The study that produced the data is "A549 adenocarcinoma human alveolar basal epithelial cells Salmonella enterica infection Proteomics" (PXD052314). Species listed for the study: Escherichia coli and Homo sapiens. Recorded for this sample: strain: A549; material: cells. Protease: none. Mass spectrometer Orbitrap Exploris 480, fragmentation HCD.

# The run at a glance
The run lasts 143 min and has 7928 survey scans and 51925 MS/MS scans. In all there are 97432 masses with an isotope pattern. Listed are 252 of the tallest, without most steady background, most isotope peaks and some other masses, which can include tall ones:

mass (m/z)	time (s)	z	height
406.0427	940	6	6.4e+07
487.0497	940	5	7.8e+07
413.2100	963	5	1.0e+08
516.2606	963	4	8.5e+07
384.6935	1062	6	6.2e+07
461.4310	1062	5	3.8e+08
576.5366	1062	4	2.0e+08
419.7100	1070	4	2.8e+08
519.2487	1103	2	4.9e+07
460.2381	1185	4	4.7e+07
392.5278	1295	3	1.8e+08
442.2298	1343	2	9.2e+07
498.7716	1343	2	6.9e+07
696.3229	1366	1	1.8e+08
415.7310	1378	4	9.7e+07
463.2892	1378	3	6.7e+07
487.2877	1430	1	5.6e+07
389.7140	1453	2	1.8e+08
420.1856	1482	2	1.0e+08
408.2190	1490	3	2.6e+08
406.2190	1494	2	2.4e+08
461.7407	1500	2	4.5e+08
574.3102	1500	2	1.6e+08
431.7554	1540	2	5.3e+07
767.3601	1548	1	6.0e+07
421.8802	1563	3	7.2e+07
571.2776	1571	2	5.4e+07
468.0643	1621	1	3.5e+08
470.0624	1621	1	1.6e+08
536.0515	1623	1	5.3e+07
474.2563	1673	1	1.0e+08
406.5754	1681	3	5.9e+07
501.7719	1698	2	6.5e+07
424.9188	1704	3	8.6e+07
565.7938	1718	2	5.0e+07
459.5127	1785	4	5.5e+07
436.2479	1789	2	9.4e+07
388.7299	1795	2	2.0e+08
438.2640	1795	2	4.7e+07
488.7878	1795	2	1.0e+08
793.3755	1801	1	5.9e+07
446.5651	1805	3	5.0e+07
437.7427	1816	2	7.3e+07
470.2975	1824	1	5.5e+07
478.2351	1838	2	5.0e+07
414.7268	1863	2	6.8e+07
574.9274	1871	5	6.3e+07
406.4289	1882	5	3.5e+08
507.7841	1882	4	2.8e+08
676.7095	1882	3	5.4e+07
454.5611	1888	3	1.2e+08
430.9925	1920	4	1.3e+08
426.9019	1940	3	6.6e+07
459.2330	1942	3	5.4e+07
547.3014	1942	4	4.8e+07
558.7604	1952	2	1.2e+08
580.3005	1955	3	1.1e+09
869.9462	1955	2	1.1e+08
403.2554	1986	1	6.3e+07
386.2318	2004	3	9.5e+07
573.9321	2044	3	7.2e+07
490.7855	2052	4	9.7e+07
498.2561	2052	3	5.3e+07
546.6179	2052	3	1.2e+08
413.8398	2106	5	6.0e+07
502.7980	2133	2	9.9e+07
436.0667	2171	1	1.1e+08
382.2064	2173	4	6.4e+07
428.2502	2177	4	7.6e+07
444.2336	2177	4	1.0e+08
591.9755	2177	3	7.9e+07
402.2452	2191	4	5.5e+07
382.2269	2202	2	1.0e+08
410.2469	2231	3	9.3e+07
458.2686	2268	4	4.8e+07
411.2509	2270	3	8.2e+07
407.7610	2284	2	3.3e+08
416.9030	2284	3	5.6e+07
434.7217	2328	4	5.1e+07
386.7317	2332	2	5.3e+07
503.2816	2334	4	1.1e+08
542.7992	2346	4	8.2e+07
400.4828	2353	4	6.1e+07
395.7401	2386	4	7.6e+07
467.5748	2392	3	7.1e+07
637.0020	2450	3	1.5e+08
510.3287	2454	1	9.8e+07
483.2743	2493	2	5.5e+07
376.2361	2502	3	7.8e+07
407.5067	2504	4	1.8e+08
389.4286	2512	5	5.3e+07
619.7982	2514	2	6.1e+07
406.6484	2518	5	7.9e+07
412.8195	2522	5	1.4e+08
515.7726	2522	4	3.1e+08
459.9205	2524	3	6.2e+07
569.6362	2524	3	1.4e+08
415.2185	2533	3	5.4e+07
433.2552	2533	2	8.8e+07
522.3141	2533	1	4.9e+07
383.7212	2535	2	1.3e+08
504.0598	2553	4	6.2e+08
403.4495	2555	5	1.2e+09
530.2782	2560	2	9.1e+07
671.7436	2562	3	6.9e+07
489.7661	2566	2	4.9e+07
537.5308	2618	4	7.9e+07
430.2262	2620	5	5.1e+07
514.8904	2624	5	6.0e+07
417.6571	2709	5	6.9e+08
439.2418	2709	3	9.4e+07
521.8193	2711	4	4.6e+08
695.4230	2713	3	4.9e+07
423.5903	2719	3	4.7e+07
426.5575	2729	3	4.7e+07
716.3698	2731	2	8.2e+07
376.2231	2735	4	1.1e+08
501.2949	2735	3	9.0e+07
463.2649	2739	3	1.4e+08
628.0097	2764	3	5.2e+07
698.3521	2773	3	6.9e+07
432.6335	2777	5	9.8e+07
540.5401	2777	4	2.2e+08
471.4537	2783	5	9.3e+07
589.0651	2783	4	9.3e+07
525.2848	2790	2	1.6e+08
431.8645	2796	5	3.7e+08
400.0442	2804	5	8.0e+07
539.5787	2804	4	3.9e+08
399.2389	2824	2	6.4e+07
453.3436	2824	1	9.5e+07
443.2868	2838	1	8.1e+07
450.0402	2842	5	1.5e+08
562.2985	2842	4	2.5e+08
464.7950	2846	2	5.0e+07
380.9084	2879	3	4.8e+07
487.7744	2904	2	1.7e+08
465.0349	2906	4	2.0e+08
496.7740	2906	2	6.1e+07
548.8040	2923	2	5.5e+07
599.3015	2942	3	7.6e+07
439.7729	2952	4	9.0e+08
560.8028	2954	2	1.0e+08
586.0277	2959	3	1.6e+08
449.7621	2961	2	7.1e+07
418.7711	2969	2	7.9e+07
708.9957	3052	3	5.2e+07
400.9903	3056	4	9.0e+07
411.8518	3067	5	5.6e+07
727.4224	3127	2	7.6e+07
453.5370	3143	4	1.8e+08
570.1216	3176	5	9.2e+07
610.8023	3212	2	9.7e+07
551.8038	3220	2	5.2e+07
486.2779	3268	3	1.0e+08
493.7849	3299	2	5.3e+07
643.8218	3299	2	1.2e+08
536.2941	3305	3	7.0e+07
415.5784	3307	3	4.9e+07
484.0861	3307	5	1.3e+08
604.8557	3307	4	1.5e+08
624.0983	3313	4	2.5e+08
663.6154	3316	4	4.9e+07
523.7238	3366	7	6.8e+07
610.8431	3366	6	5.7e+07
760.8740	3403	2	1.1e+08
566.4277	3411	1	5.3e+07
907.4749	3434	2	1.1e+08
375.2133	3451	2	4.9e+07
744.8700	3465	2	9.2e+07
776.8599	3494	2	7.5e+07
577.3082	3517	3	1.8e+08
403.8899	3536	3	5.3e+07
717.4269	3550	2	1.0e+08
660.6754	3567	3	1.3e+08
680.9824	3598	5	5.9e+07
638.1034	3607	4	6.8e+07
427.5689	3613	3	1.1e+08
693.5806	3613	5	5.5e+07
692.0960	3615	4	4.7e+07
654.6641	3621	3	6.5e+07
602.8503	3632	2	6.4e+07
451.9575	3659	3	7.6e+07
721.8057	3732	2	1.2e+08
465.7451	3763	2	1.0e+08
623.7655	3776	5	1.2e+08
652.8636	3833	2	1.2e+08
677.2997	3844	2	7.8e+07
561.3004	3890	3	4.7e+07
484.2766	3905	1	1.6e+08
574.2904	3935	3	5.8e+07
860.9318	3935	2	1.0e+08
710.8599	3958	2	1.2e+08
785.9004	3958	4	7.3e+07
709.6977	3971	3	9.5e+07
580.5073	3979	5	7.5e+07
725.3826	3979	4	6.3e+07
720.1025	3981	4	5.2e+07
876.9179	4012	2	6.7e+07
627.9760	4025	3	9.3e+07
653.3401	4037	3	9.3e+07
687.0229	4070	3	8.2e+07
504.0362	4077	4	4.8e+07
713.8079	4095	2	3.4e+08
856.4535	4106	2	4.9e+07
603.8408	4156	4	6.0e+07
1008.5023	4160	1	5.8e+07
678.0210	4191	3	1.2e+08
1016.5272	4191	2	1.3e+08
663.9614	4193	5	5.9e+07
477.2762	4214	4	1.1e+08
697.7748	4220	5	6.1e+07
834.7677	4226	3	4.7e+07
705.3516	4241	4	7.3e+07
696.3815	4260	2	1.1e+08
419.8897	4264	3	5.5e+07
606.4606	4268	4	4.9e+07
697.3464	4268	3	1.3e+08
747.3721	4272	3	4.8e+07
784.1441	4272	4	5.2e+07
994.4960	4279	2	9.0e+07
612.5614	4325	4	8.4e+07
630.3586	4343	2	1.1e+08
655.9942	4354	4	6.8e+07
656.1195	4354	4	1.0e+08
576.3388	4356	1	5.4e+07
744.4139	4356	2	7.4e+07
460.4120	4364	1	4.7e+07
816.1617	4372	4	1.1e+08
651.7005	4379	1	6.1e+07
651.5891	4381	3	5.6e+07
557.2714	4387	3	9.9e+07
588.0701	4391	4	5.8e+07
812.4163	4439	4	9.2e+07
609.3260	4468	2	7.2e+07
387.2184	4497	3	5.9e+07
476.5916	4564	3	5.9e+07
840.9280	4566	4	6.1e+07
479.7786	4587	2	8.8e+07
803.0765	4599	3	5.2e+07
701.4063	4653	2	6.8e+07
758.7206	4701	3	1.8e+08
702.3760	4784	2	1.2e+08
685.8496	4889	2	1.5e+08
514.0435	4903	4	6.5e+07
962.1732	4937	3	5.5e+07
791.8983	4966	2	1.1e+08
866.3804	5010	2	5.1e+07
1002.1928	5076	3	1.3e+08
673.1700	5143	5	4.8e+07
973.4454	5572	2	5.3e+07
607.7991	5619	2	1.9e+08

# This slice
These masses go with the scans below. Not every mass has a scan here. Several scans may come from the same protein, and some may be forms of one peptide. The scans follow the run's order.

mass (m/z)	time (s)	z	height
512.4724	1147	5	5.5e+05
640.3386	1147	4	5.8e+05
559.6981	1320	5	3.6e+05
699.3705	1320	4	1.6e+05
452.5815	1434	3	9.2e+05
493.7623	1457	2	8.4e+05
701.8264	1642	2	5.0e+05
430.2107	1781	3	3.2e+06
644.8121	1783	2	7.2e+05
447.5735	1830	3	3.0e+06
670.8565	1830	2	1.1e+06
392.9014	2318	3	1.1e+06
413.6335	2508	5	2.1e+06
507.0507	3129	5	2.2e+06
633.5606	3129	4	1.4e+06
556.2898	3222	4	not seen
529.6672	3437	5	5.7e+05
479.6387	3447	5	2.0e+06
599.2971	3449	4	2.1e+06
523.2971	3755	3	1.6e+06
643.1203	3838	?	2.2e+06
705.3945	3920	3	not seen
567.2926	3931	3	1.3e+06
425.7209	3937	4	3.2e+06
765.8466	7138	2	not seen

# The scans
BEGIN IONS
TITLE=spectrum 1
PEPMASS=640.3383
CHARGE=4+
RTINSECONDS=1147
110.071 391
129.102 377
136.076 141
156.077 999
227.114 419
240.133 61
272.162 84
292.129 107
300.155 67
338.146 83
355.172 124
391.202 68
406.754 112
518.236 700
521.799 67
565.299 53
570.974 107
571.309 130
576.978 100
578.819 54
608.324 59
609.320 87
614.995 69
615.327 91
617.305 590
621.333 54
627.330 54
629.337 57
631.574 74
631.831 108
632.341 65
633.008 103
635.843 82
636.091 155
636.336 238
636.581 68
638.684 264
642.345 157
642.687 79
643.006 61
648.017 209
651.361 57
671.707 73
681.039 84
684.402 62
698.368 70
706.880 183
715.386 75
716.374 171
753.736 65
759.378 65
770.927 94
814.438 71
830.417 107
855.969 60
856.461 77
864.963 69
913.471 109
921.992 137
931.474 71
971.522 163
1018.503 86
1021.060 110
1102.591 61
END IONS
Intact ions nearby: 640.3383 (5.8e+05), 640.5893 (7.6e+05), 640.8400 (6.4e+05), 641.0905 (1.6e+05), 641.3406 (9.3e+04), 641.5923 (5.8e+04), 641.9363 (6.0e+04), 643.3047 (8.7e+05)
Ion assignments: 156.077 [y1 +H], 227.114 [y2 +A], 355.172 [y3 +Q], 518.236 [y4 +Y], 617.305 [y5 +V], 716.374 [y6 +V], 830.417 [y7 +N], 931.474 [y8 +T], 1018.503 [y9 +S], 753.736 [y19^3], 300.155 [b3 +(+42.01)-SGI], 684.402 [b6 +KKQ], 406.754 [b7^2 +K], 521.799 [b9^2 +TE], 578.819 [b10^2 +N], 706.880 [b12^2 +QQ], 770.927 [b13^2 +K], 814.438 [b14^2 +S], 864.963 [b15^2 +T], 576.978 [b15^3], 921.992 [b16^2 +N], 614.995 [b16^3], 971.522 [b17^2 +V], 648.017 [b17^3], 1021.060 [b18^2 +V], 681.039 [b18^3], 1102.591 [b19^2 +Y], 338.146 [y3-17], 698.368 [b12-17^2], 855.969 [b15-18^2], 856.461 [b15-17^2], 913.471 [b16-17^2], 272.162 [a3], 635.843 [p-18^4], 292.129 [int. YQ], 110.071 [H immonium], 136.076 [Y immonium], 615.327 [b16^3 13C], 636.091 [p-18^4 13C], 636.336 [p-18^4 13C2]
Top candidate: (+42.01)-SGIKKQKTENQQKSTNVVYQAH
Match confidence: high
From: Bifunctional 3'-phosphoadenosine 5'-phosphosulfate synthase 2 (PAPSS2, O95340)

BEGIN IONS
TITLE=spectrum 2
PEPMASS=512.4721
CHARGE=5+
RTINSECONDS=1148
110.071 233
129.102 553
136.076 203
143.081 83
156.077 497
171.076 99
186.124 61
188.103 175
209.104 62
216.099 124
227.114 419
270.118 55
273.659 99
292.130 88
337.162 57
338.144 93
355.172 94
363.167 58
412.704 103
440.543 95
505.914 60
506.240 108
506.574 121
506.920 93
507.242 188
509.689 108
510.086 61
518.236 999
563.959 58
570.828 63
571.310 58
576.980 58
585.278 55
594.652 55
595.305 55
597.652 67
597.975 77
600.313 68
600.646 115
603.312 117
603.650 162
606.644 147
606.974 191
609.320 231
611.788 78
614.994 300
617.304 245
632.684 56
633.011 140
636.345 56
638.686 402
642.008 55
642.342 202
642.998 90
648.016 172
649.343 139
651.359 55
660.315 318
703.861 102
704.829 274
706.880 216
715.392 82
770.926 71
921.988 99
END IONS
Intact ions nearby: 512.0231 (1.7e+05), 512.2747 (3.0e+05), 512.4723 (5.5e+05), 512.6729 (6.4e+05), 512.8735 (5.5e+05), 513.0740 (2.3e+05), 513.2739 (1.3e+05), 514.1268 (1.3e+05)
Same neutral mass as scan 1, at another charge and at about the same time. The peaks in common include that scan's b16^2, b16^3, b17^3, y1, y2, y3, y4 and y5.
Ion assignments: 156.077 [y1 +H], 227.114 [y2 +A], 355.172 [y3 +Q], 518.236 [y4 +Y], 617.304 [y5 +V], 706.880 [b12^2], 770.926 [b13^2 +K], 576.980 [b15^3 +ST], 921.988 [b16^2 +N], 614.994 [b16^3], 648.016 [b17^3 +V], 209.104 [y2-18], 337.162 [y3-18], 338.144 [y3-17], 363.167 [int. YQA], 110.071 [H immonium], 136.076 [Y immonium]
Top candidate: (+42.01)-SGIKKQKTENQQKSTNVVYQAH
Match confidence: fairly high
From: Bifunctional 3'-phosphoadenosine 5'-phosphosulfate synthase 2 (PAPSS2, O95340)

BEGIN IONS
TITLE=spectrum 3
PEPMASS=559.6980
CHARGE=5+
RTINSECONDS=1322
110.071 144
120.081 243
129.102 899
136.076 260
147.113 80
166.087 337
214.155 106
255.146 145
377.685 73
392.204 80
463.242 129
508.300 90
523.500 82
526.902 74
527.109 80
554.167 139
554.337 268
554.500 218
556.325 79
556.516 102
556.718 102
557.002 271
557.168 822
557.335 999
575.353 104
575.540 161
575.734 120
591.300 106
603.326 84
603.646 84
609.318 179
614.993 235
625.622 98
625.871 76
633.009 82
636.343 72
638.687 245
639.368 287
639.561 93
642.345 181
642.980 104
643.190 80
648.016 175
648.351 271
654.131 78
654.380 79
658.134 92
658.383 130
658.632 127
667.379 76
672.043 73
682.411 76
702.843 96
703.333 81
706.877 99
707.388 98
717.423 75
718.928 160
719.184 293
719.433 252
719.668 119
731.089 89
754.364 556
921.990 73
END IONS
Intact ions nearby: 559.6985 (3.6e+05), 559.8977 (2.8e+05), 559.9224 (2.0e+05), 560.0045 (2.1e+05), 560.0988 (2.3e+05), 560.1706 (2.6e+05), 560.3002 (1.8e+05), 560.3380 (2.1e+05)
Against scan 2, the neutral mass is about 236.13 Da heavier. Shared peaks include that scan's b12^2, b16^2, b16^3 and b17^3. Moved by the same mass: scan 2's y1 to 392.204 (y3 here), y2 to 463.242 (y4 here), y3 to 591.300 (y5 here), y4 to 754.364 (y6 here).
Ion assignments: 255.146 [y2 +HV], 392.204 [y3 +H], 463.242 [y4 +A], 591.300 [y5 +Q], 754.364 [y6 +Y], 377.685 [y6^2], 706.877 [b12^2], 921.990 [b16^2], 614.993 [b16^3], 648.016 [b17^3 +V], 667.379 [b6-17], 110.071 [H immonium], 136.076 [Y immonium], 648.351 [b17^3 13C]
Top candidate: (+42.01)-SGIKKQKTENQQKSTNVVYQAHHV
Match confidence: fairly high
From: Bifunctional 3'-phosphoadenosine 5'-phosphosulfate synthase 2 (PAPSS2, O95340)

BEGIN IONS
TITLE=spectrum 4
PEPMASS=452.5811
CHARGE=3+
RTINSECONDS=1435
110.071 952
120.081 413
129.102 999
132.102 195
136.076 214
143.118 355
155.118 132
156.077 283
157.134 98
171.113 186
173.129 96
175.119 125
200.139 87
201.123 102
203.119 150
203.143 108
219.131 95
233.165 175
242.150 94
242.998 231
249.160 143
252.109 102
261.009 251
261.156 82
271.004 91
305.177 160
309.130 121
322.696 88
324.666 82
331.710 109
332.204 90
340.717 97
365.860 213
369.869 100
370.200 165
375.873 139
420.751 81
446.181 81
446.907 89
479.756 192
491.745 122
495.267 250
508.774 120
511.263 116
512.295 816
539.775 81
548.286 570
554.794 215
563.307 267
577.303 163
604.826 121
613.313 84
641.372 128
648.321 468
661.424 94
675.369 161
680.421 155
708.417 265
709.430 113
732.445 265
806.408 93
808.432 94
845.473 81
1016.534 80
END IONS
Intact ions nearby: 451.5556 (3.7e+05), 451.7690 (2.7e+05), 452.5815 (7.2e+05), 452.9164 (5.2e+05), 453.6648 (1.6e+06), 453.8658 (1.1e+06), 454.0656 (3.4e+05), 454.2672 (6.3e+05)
Ion assignments: 132.102 [y1 +L], 511.263 [y5], 648.321 [y6 +H], 324.666 [y6^2], 242.150 [b2 +QL], 512.295 [b4 +RN], 305.177 [b5^2 +P], 708.417 [b6 +V], 845.473 [b7 +H], 1016.534 [b9 +NG], 508.774 [b9^2], 577.303 [b10^2 +H], 495.267 [b4-17], 680.421 [a6], 446.907 [p-17^3], 309.130 [int. HNG], 110.071 [H immonium]
Top candidate: QLRNPVHNGHAL
Match confidence: high
From: Bifunctional 3'-phosphoadenosine 5'-phosphosulfate synthase 2 (PAPSS2, O95340) (or a close relative)

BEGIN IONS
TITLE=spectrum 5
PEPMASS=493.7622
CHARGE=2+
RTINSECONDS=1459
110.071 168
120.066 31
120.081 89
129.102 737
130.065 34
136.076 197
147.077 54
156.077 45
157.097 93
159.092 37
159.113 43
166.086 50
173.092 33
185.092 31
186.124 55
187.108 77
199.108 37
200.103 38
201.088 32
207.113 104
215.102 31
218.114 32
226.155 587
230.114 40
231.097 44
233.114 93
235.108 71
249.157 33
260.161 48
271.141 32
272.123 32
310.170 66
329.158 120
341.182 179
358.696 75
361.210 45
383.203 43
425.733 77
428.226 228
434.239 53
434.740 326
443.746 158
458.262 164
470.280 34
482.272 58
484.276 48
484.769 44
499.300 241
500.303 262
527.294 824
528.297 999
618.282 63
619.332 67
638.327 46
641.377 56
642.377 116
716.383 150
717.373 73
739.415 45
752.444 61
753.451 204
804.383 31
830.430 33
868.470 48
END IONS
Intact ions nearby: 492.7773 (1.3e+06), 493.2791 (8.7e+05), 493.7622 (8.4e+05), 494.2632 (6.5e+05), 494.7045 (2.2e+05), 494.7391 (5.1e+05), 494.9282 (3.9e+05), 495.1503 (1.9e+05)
Ion assignments: 383.203 [y3 +NHL], 482.272 [y4 +V], 619.332 [y5 +H], 310.170 [y5^2], 716.383 [y6 +P], 358.696 [y6^2], 830.430 [y7 +N], 157.097 [b2 +GV], 271.141 [b3 +N], 129.102 [a2], 110.071 [H immonium]
Top candidate: GVNPHVNHL
Match confidence: high
From: Plastin-3 (PLS3, P13797)
Probable second peptide in the scan: RGDVVPKDV [z=2] - 233.114 [y2], 329.158 [b3], 361.210 [y3], 428.226 [b4], 458.262 [y4], 527.294 [b5], 752.444 [b7]

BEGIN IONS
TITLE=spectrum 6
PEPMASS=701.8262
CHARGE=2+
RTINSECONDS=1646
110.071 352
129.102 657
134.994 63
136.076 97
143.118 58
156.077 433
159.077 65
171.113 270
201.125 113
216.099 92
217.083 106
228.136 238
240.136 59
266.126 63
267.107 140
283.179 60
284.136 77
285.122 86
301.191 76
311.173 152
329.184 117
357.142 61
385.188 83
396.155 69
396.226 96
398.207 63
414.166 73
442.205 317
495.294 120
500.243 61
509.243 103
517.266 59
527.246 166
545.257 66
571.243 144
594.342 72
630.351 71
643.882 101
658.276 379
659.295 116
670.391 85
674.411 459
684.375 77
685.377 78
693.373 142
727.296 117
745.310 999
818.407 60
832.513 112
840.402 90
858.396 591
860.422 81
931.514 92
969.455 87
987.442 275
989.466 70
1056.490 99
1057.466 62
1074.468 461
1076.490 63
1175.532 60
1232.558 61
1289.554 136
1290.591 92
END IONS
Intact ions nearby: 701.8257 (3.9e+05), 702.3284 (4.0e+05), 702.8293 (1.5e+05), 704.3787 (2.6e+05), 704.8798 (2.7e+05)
Ion assignments: 156.077 [y1 +H], 284.136 [y2 +Q], 385.188 [y3 +T], 442.205 [y4 +G], 571.243 [y5 +E], 658.276 [y6 +S], 745.310 [y7 +S], 858.396 [y8 +L], 987.442 [y9 +E], 1074.468 [y10 +S], 1175.532 [y11 +T], 1232.558 [y12 +G], 1289.554 [y13 +G], 171.113 [b2 +LG], 228.136 [b3 +G], 329.184 [b4 +T], 545.257 [b6 +SE], 266.126 [y2-18], 267.107 [y2-17], 727.296 [y7-18], 311.173 [b4-18], 398.207 [b5-18], 527.246 [b6-18], 143.118 [a2], 517.266 [a6], 159.077 [int. GT], 201.125 [int. LS], 216.099 [int. GGT], 217.083 [int. SE], 110.071 [H immonium]
Top candidate: LGGTSELSSEGTQH
Match confidence: high
From: Plastin-3 (PLS3, P13797)

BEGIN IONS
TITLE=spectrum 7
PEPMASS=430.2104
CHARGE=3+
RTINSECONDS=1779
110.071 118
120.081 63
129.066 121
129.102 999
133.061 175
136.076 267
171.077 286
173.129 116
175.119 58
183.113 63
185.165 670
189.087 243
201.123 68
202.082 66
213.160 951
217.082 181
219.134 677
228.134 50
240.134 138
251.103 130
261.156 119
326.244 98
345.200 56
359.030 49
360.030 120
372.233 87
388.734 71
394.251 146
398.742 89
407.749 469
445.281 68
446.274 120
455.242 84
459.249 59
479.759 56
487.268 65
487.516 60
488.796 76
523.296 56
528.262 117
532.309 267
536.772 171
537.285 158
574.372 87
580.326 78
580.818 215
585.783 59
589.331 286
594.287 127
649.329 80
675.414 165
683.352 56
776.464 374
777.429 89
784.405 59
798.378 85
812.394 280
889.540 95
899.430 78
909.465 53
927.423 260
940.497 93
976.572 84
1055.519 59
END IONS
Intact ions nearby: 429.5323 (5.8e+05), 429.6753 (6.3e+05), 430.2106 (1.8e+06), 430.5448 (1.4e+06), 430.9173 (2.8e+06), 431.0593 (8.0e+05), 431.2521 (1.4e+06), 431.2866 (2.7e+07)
Ion assignments: 133.061 [y1 +N], 261.156 [y2 +K], 455.242 [y7^2], 536.772 [y8^2 +Y], 594.287 [y9^2 +D], 217.082 [b2 +TD], 899.430 [b7], 1055.519 [y8-17], 528.262 [y8-17^2], 189.087 [a2], 136.076 [Y immonium]
Top candidate: TDYYRSLEKN
Match confidence: high
From: Bifunctional 3'-phosphoadenosine 5'-phosphosulfate synthase 2 (PAPSS2, O95340)

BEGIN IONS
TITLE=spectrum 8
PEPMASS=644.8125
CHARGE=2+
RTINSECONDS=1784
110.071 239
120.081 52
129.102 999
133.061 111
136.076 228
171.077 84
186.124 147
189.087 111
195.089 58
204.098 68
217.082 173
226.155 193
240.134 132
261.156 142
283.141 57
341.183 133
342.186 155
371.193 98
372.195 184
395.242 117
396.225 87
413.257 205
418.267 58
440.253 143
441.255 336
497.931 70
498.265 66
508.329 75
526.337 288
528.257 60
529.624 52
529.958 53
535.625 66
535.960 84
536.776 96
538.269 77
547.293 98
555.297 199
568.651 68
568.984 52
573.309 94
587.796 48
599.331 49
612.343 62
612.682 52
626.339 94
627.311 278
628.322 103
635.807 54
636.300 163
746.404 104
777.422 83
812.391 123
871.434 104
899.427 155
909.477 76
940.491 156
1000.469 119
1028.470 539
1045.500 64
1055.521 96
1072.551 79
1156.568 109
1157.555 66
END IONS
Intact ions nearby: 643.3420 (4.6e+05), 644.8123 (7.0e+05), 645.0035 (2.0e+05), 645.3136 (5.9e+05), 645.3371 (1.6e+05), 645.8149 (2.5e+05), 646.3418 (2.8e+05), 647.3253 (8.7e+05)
Same neutral mass as scan 7, in a different charge state and at about the same time. Shared peaks include that scan's b2, b7, y1, y2 and y8^2.
Ion assignments: 133.061 [y1 +N], 261.156 [y2 +K], 909.477 [y7], 1072.551 [y8 +Y], 536.776 [y8^2], 217.082 [b2 +TD], 899.427 [b7], 1028.470 [b8 +E], 1156.568 [b9 +K], 1055.521 [y8-17], 528.257 [y8-17^2], 189.087 [a2], 871.434 [a7], 1000.469 [a8], 635.807 [p-18^2], 636.300 [p-17^2], 136.076 [Y immonium]
Top candidate: TDYYRSLEKN
Match confidence: high
From: Bifunctional 3'-phosphoadenosine 5'-phosphosulfate synthase 2 (PAPSS2, O95340)

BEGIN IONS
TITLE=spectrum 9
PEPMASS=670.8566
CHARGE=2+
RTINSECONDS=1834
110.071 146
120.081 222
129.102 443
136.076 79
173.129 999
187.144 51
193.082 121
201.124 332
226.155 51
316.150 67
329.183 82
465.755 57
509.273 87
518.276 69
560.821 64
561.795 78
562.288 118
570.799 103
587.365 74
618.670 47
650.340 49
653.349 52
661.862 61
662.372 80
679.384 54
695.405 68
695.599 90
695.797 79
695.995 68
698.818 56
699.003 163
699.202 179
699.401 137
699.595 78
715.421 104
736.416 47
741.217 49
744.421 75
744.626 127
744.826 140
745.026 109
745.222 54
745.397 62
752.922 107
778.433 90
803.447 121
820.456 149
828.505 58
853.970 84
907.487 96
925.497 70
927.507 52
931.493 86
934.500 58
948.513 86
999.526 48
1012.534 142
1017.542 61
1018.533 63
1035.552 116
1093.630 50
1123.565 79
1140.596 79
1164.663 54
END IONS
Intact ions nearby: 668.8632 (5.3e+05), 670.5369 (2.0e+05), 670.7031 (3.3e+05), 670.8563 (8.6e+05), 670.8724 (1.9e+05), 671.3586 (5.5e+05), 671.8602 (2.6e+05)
Ion assignments: 193.082 [y2 +SS], 650.340 [y6], 778.433 [y7 +K], 925.497 [y8 +F], 1012.534 [y9 +S], 1140.596 [y10 +Q], 570.799 [y10^2], 201.124 [b2 +SI], 329.183 [b3 +Q], 934.500 [b8], 1035.552 [b9 +T], 518.276 [b9^2], 907.487 [y8-18], 1123.565 [y10-17], 561.795 [y10-18^2], 562.288 [y10-17^2], 1017.542 [b9-18], 1018.533 [b9-17], 509.273 [b9-18^2], 173.129 [a2], 120.081 [F immonium]
Top candidate: SIQSFKDKTISS
Match confidence: high
From: Plastin-3 (PLS3, P13797)

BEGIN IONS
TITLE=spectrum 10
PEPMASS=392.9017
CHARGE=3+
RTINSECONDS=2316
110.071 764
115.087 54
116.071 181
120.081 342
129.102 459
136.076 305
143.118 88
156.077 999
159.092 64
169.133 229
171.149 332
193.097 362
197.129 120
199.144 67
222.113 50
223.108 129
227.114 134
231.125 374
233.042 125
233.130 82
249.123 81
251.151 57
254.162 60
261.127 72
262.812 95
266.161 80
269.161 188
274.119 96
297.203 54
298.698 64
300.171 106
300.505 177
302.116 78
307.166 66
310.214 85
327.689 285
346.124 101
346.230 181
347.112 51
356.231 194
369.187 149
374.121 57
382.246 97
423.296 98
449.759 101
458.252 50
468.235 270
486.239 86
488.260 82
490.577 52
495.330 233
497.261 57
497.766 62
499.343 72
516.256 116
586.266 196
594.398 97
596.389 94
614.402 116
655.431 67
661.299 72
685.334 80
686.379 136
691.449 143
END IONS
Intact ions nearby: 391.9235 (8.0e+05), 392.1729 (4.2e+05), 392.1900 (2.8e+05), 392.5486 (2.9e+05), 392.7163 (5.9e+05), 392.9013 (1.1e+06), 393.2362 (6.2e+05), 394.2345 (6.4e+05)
Ion assignments: 156.077 [y1 +H], 269.161 [y2 +L], 382.246 [y3 +L], 495.330 [y4 +L], 594.398 [y5 +V], 691.449 [y6 +P], 346.230 [y6^2], 251.151 [y2-18], 468.235 [b4-18], 193.097 [a2], 310.214 [int. PVL], 423.296 [int. PVLL], 110.071 [H immonium], 136.076 [Y immonium]
Top candidate: GYKHPVLLLH
Match confidence: high
From: Bifunctional 3'-phosphoadenosine 5'-phosphosulfate synthase 2 (PAPSS2, O95340)

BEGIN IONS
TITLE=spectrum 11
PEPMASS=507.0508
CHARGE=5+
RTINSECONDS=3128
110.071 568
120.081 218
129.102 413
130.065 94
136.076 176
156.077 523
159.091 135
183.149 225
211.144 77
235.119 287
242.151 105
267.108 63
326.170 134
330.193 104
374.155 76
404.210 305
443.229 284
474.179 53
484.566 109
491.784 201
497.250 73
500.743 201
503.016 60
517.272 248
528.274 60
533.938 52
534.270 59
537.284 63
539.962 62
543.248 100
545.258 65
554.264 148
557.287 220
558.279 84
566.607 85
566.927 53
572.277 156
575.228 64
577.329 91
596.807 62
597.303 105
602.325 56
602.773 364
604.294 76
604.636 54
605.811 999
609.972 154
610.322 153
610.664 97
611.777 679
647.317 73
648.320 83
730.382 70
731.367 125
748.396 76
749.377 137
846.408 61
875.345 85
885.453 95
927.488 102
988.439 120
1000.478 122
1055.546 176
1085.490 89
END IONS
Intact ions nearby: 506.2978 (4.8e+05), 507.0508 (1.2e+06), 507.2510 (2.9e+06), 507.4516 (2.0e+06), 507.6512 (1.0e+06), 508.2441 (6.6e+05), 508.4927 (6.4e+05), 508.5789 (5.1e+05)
Ion assignments: 156.077 [y1 +H], 885.453 [y6], 443.229 [y6^2], 1000.478 [y7 +D], 500.743 [y7^2], 557.287 [y8^2 +L], 605.811 [y9^2 +P], 404.210 [y9^3], 235.119 [b2 +HP], 648.320 [b6], 749.377 [b7 +T], 554.264 [b10^2 +KDD], 611.777 [b11^2 +D], 267.108 [y2-17], 596.807 [y9-18^2], 597.303 [y9-17^2], 330.193 [b3-18], 731.367 [b7-18], 545.258 [b10-18^2], 602.773 [b11-18^2], 183.149 [int. PL-28], 211.144 [int. PL], 326.170 [int. PLD], 602.325 [int. WRMK], 110.071 [H immonium], 159.091 [W immonium]
Top candidate: HPLGGWTKDDDVPLDWRMKQH
Match confidence: high
From: Bifunctional 3'-phosphoadenosine 5'-phosphosulfate synthase 2 (PAPSS2, O95340)

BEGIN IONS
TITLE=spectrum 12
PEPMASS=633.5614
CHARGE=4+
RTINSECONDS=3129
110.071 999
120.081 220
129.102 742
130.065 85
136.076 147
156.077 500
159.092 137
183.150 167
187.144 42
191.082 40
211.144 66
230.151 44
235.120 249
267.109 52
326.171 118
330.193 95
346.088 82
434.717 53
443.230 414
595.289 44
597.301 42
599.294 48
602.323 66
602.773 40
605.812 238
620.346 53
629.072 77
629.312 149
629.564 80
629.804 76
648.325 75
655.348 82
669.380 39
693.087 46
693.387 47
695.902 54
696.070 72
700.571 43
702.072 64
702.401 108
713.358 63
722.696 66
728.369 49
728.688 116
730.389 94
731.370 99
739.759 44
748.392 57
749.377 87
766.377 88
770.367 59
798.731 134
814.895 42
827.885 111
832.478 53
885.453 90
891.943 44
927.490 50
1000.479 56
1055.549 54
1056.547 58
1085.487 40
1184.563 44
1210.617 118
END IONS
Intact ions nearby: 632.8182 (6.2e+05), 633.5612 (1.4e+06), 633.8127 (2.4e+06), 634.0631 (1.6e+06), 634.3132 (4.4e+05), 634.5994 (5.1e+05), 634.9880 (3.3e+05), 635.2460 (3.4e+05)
The same neutral mass as scan 11, in a different charge state and at about the same time. The peaks in common include scan 11's b2, b6, b7, y1, y6, y6^2, y7 and y9^2.
Ion assignments: 156.077 [y1 +H], 885.453 [y6], 443.230 [y6^2], 1000.479 [y7 +D], 1210.617 [y9 +PL], 605.812 [y9^2], 655.348 [y10^2 +V], 770.367 [y12^2 +DD], 827.885 [y13^2 +D], 891.943 [y14^2 +K], 728.688 [y18^3], 798.731 [y20^3 +PL], 599.294 [y20^4], 235.120 [b2 +HP], 648.325 [b6], 749.377 [b7 +T], 766.377 [b14^2], 267.109 [y2-17], 434.717 [y6-17^2], 597.301 [y9-17^2], 330.193 [b3-18], 731.370 [b7-18], 602.773 [b11-18^2], 814.895 [b15-18^2], 629.312 [p-17^4], 183.150 [int. PL-28], 211.144 [int. PL], 230.151 [int. TK], 326.171 [int. PLD], 346.088 [int. DDD], 602.323 [int. WRMK], 110.071 [H immonium], 159.092 [W immonium], 629.564 [p-17^4 13C]
Top candidate: HPLGGWTKDDDVPLDWRMKQH
Match confidence: high
From: Bifunctional 3'-phosphoadenosine 5'-phosphosulfate synthase 2 (PAPSS2, O95340)

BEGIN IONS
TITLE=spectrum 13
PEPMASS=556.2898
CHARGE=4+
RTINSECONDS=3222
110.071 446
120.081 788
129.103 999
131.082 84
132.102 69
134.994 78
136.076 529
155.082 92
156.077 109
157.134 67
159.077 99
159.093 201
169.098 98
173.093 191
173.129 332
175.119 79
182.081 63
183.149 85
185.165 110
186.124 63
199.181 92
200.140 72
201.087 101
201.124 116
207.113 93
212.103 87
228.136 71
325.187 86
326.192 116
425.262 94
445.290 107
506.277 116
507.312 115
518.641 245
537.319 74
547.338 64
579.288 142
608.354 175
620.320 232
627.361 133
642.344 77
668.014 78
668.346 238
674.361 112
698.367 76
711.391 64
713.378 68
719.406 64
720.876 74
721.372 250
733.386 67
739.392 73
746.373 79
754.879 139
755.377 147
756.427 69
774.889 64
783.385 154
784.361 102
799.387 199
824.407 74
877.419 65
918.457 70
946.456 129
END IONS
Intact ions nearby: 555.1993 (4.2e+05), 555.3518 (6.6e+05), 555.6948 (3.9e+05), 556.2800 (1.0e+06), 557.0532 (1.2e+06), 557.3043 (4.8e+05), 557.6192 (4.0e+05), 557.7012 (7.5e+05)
Ion assignments: none
Top candidate: unknown

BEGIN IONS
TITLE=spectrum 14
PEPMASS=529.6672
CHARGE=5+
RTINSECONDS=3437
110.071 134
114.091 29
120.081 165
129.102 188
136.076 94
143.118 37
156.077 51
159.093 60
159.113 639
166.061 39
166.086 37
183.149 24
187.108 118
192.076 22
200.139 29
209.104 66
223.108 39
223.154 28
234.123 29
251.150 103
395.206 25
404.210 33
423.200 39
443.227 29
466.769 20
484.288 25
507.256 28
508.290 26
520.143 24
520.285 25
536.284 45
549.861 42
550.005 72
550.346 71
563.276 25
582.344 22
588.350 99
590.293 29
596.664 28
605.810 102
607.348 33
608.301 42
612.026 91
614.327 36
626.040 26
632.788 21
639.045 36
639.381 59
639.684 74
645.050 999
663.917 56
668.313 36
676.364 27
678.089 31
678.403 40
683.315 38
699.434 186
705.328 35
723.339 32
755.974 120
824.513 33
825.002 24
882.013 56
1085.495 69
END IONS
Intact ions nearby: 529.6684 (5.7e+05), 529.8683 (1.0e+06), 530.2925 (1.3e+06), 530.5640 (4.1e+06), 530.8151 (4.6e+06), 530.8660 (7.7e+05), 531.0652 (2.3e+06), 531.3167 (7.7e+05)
Relative to scan 11, this peptide measures about 113.08 Da heavier. Recurring here: that scan's y1, y6^2, y9^2 and y9^3. Shifted by that mass, divided by the ion's charge: scan 11's b11^2 to 668.313 (b12^2 here).
Ion assignments: 156.077 [y1 +H], 443.227 [y6^2], 605.810 [y9^2 +PLD], 404.210 [y9^3], 251.150 [b2 +LH], 668.313 [b12^2], 395.206 [y3-17], 223.154 [a2], 110.071 [H immonium], 159.093 [W immonium]
Top candidate: LHPLGGWTKDDDVPLDWRMKQH
Match confidence: low
From: Bifunctional 3'-phosphoadenosine 5'-phosphosulfate synthase 2 (PAPSS2, O95340), if the peptide is right

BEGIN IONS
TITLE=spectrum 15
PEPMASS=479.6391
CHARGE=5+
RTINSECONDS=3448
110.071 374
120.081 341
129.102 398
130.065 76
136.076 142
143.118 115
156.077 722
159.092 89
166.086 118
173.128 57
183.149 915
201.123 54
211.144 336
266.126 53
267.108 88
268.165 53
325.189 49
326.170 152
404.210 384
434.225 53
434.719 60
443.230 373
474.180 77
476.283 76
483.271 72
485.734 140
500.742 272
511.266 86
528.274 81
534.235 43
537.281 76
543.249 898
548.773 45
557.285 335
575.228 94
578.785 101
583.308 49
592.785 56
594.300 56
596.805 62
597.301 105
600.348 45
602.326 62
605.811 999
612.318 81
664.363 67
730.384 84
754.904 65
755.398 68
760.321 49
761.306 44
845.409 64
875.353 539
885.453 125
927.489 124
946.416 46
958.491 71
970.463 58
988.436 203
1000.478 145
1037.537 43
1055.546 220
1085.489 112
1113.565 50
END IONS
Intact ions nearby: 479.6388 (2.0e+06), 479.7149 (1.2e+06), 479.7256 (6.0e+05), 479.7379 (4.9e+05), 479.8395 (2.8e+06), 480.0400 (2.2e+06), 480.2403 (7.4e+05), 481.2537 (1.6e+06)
Relative to scan 12, this peptide measures about 137.06 Da lighter. Shared peaks include scan 12's y1, y6, y6^2, y7 and y9^2. Shifted by that mass: scan 12's b6 to 511.266 (b5 here), b7 to 612.318 (b6 here).
Ion assignments: 156.077 [y1 +H], 885.453 [y6], 443.230 [y6^2], 1000.478 [y7 +D], 500.742 [y7^2], 1113.565 [y8 +L], 557.285 [y8^2], 605.811 [y9^2 +P], 404.210 [y9^3], 211.144 [b2 +PL], 268.165 [b3 +G], 325.189 [b4 +G], 511.266 [b5 +W], 612.318 [b6 +T], 970.463 [b9 +KDD], 485.734 [b9^2], 1085.489 [b10 +D], 543.249 [b10^2], 592.785 [b11^2 +V], 266.126 [y2-18], 267.108 [y2-17], 434.719 [y6-17^2], 548.773 [y8-17^2], 596.805 [y9-18^2], 597.301 [y9-17^2], 594.300 [b6-18], 183.149 [a2], 483.271 [a5], 326.170 [int. PLD], 474.180 [int. KDDD], 602.326 [int. WRMK], 110.071 [H immonium], 159.092 [W immonium]
Top candidate: PLGGWTKDDDVPLDWRMKQH
Match confidence: high
From: Bifunctional 3'-phosphoadenosine 5'-phosphosulfate synthase 2 (PAPSS2, O95340)

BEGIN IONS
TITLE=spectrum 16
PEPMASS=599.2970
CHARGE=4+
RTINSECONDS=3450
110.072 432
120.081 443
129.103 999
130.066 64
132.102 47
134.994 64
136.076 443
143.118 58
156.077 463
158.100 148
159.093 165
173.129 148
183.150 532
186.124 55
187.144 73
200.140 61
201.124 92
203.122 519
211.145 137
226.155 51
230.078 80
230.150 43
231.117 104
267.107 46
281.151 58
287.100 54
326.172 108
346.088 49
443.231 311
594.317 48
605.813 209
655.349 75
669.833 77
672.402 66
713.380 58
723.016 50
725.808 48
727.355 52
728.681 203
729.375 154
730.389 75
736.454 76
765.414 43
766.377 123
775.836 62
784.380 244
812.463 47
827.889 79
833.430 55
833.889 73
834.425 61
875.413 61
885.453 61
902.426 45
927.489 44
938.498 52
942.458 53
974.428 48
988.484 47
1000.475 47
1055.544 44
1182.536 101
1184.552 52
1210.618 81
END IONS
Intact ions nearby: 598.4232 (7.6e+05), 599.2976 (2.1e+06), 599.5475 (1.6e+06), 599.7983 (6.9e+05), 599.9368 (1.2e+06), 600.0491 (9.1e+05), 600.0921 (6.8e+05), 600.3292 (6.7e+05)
The same neutral mass as scan 15, at another charge and at about the same time. Recurring here: that scan's b2, y1, y6, y6^2, y7 and y9^2.
Ion assignments: 156.077 [y1 +H], 885.453 [y6], 443.231 [y6^2], 1000.475 [y7 +D], 1210.618 [y9 +PL], 605.813 [y9^2], 655.349 [y10^2 +V], 827.889 [y13^2 +DDD], 942.458 [y15^2 +TK], 728.681 [y18^3 +GGW], 766.377 [y19^3 +L], 211.145 [b2 +PL], 1184.552 [b11], 267.107 [y2-17], 183.150 [a2], 326.172 [int. PLD], 346.088 [int. DDD], 110.072 [H immonium], 159.093 [W immonium]
Top candidate: PLGGWTKDDDVPLDWRMKQH
Match confidence: fairly high
From: Bifunctional 3'-phosphoadenosine 5'-phosphosulfate synthase 2 (PAPSS2, O95340)

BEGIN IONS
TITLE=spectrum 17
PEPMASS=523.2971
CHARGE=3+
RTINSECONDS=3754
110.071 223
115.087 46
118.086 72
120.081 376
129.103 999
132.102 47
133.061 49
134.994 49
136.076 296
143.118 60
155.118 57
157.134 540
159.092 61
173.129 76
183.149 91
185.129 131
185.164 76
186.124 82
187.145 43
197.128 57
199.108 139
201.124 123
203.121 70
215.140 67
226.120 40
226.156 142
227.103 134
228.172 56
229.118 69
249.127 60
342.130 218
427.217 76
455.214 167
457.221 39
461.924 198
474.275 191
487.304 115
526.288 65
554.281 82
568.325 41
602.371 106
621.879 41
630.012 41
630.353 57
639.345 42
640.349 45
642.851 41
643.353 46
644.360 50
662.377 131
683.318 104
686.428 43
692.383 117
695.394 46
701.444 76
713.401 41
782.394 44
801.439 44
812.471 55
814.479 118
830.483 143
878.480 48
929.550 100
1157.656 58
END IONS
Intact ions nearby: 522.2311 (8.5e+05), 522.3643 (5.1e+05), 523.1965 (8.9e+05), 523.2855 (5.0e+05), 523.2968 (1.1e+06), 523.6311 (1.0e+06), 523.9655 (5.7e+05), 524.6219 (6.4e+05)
Ion assignments: 118.086 [y1 +V], 249.127 [y2 +M], 474.275 [y4 +PK], 602.371 [y5 +K], 701.444 [y6 +V], 830.483 [y7 +E], 929.550 [y8 +V], 1157.656 [y10 +DL], 692.383 [y12^2 +PE], 461.924 [y12^3], 185.129 [b2 +AL], 812.471 [y7-18], 157.134 [a2], 342.130 [int. PED], 455.214 [int. LPED], 554.281 [int. PEDLV]
Top candidate: ALPEDLVEVKPKMV
Match confidence: high
From: Plastin-3 (PLS3, P13797)

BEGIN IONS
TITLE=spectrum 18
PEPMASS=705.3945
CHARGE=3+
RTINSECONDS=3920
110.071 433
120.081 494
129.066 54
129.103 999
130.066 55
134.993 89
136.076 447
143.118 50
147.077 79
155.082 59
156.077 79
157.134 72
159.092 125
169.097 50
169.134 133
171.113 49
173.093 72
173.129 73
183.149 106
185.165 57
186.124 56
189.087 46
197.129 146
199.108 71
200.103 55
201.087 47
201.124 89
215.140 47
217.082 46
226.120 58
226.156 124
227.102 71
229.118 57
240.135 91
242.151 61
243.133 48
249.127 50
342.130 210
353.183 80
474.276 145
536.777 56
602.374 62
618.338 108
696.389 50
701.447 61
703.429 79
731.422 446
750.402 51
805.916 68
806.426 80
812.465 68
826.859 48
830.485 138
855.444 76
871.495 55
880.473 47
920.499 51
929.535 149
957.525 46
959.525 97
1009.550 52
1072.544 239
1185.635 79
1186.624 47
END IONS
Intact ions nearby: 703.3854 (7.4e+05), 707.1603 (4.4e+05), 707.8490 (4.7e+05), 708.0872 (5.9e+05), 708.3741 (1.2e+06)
Against scan 17, the neutral mass is about 546.29 Da heavier. The peaks in common include that scan's y2, y4, y5, y6 and y7. Shifted by that mass: that scan's b2 to 731.422 (b7 here).
Ion assignments: 249.127 [y2 +MV], 474.276 [y4 +PK], 602.374 [y5 +K], 701.447 [y6 +V], 830.485 [y7 +E], 129.066 [b2 +GA], 618.338 [b6], 731.422 [b7 +L], 957.525 [b9 +PE], 1072.544 [b10 +D], 536.777 [b10^2], 1185.635 [b11 +L], 812.465 [y7-18], 703.429 [a7], 342.130 [int. PED], 136.076 [Y immonium]
Top candidate: GARVYALPEDLVEVKPKMV
Match confidence: high
From: Plastin-3 (PLS3, P13797)

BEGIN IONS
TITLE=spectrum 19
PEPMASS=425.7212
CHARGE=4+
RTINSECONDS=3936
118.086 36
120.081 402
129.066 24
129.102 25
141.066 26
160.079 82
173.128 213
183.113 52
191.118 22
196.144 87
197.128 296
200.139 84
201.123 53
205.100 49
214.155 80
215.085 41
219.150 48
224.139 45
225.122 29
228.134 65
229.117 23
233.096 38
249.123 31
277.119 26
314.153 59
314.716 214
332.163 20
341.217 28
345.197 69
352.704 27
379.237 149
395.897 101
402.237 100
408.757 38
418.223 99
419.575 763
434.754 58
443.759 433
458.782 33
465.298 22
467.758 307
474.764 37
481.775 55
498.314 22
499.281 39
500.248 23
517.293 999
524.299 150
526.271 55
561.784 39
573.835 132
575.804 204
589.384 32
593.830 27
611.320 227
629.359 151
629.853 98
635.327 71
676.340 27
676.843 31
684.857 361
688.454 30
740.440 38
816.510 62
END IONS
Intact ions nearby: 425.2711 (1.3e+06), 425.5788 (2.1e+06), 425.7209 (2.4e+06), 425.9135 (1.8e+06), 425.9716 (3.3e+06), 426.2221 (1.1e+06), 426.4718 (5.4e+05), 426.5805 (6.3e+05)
Ion assignments: 118.086 [y1 +V], 402.237 [y7^2], 467.758 [y8^2 +M], 524.299 [y9^2 +L], 575.804 [y10^2 +C], 611.320 [y11^2 +A], 684.857 [y12^2 +F], 233.096 [b2 +MT], 332.163 [b3 +V], 676.340 [y12-17^2], 215.085 [b2-18], 314.153 [b3-18], 205.100 [a2], 120.081 [F immonium], 676.843 [y12-17^2 13C]
Top candidate: MTVFACLMGRGMKRV
Match confidence: high
From: Plastin-3 (PLS3, P13797)

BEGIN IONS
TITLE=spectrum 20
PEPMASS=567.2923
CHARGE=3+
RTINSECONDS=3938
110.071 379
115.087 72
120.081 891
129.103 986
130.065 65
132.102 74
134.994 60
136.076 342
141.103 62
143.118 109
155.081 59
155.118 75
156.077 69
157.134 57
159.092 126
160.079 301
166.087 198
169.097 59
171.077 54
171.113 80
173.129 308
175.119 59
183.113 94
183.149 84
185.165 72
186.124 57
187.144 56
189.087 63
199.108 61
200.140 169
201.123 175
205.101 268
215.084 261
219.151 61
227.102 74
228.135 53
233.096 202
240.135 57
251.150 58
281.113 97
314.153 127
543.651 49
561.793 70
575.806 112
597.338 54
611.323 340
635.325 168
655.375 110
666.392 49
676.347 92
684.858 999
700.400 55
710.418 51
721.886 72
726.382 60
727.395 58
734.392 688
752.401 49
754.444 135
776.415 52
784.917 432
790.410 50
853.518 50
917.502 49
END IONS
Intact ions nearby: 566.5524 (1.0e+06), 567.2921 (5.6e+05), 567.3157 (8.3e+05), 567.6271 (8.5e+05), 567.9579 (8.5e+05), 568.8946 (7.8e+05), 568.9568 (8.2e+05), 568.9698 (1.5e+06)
The same neutral mass as scan 19, in a different charge state and at about the same time. Shared peaks include scan 19's b2, y10^2, y11^2 and y12^2.
Ion assignments: 575.806 [y10^2], 611.323 [y11^2 +A], 684.858 [y12^2 +F], 734.392 [y13^2 +V], 784.917 [y14^2 +T], 233.096 [b2 +MT], 676.347 [y12-17^2], 215.084 [b2-18], 314.153 [b3-18], 205.101 [a2], 173.129 [int. TV-28], 183.113 [int. TV-18], 201.123 [int. TV], 120.081 [F immonium]
Top candidate: MTVFACLMGRGMKRV
Match confidence: fairly high
From: Plastin-3 (PLS3, P13797)

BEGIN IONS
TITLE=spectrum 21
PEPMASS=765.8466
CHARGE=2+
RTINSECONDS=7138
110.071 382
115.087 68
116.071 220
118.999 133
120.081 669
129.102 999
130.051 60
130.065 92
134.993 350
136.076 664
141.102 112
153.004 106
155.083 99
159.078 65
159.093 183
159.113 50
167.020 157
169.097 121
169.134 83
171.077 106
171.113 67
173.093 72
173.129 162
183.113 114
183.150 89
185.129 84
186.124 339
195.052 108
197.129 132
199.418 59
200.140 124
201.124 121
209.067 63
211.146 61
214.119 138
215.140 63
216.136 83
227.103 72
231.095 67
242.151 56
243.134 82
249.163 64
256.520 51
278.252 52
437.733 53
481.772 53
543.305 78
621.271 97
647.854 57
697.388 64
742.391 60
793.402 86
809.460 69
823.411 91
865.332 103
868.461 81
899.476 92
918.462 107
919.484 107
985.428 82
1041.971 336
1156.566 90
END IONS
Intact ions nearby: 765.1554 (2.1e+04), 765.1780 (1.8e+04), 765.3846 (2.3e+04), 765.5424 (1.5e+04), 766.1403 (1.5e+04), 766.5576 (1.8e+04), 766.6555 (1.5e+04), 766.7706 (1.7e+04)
Ion assignments: none
Top candidate: unassigned

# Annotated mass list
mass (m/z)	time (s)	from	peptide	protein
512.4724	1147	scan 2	(+42.01)-SGIKKQKTENQQKSTNVVYQAH	PAPSS2
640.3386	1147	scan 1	(+42.01)-SGIKKQKTENQQKSTNVVYQAH	PAPSS2
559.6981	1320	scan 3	(+42.01)-SGIKKQKTENQQKSTNVVYQAHHV	PAPSS2
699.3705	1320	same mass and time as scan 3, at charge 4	(+42.01)-SGIKKQKTENQQKSTNVVYQAHHV	PAPSS2
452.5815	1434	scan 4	QLRNPVHNGHAL	PAPSS2 (or a close relative)
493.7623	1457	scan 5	GVNPHVNHL	PLS3
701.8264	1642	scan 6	LGGTSELSSEGTQH	PLS3
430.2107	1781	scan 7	TDYYRSLEKN	PAPSS2
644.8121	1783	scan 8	TDYYRSLEKN	PAPSS2
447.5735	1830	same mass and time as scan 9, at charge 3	SIQSFKDKTISS	PLS3
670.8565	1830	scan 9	SIQSFKDKTISS	PLS3
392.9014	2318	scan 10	GYKHPVLLLH	PAPSS2
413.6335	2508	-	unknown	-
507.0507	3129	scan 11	HPLGGWTKDDDVPLDWRMKQH	PAPSS2
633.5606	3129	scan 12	HPLGGWTKDDDVPLDWRMKQH	PAPSS2
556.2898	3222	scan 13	unknown	-
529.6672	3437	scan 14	LHPLGGWTKDDDVPLDWRMKQH (uncertain)	PAPSS2, if the peptide is right
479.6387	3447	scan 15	PLGGWTKDDDVPLDWRMKQH	PAPSS2
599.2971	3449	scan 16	PLGGWTKDDDVPLDWRMKQH	PAPSS2
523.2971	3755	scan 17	ALPEDLVEVKPKMV	PLS3
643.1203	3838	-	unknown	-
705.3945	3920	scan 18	GARVYALPEDLVEVKPKMV	PLS3
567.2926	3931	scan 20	MTVFACLMGRGMKRV	PLS3
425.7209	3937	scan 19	MTVFACLMGRGMKRV	PLS3
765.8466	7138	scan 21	unknown	-

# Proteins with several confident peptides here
- Scans 1, 2, 3, 4, 7, 8, 10, 11, 12, 15 and 16: 7 peptides of Bifunctional 3'-phosphoadenosine 5'-phosphosulfate synthase 2 (PAPSS2, O95340). These scans cover residues 2-25, 409-420, 433-462 and 605-614 of its 614 residues. 1 of the peptides could also come from a close relative. Scan 14 may belong here too.
- Scans 5, 6, 9, 17, 18, 19 and 20: 6 peptides of Plastin-3 (PLS3, P13797). These scans cover residues 106-119, 411-419, 540-551 and 597-630 of its 630 residues.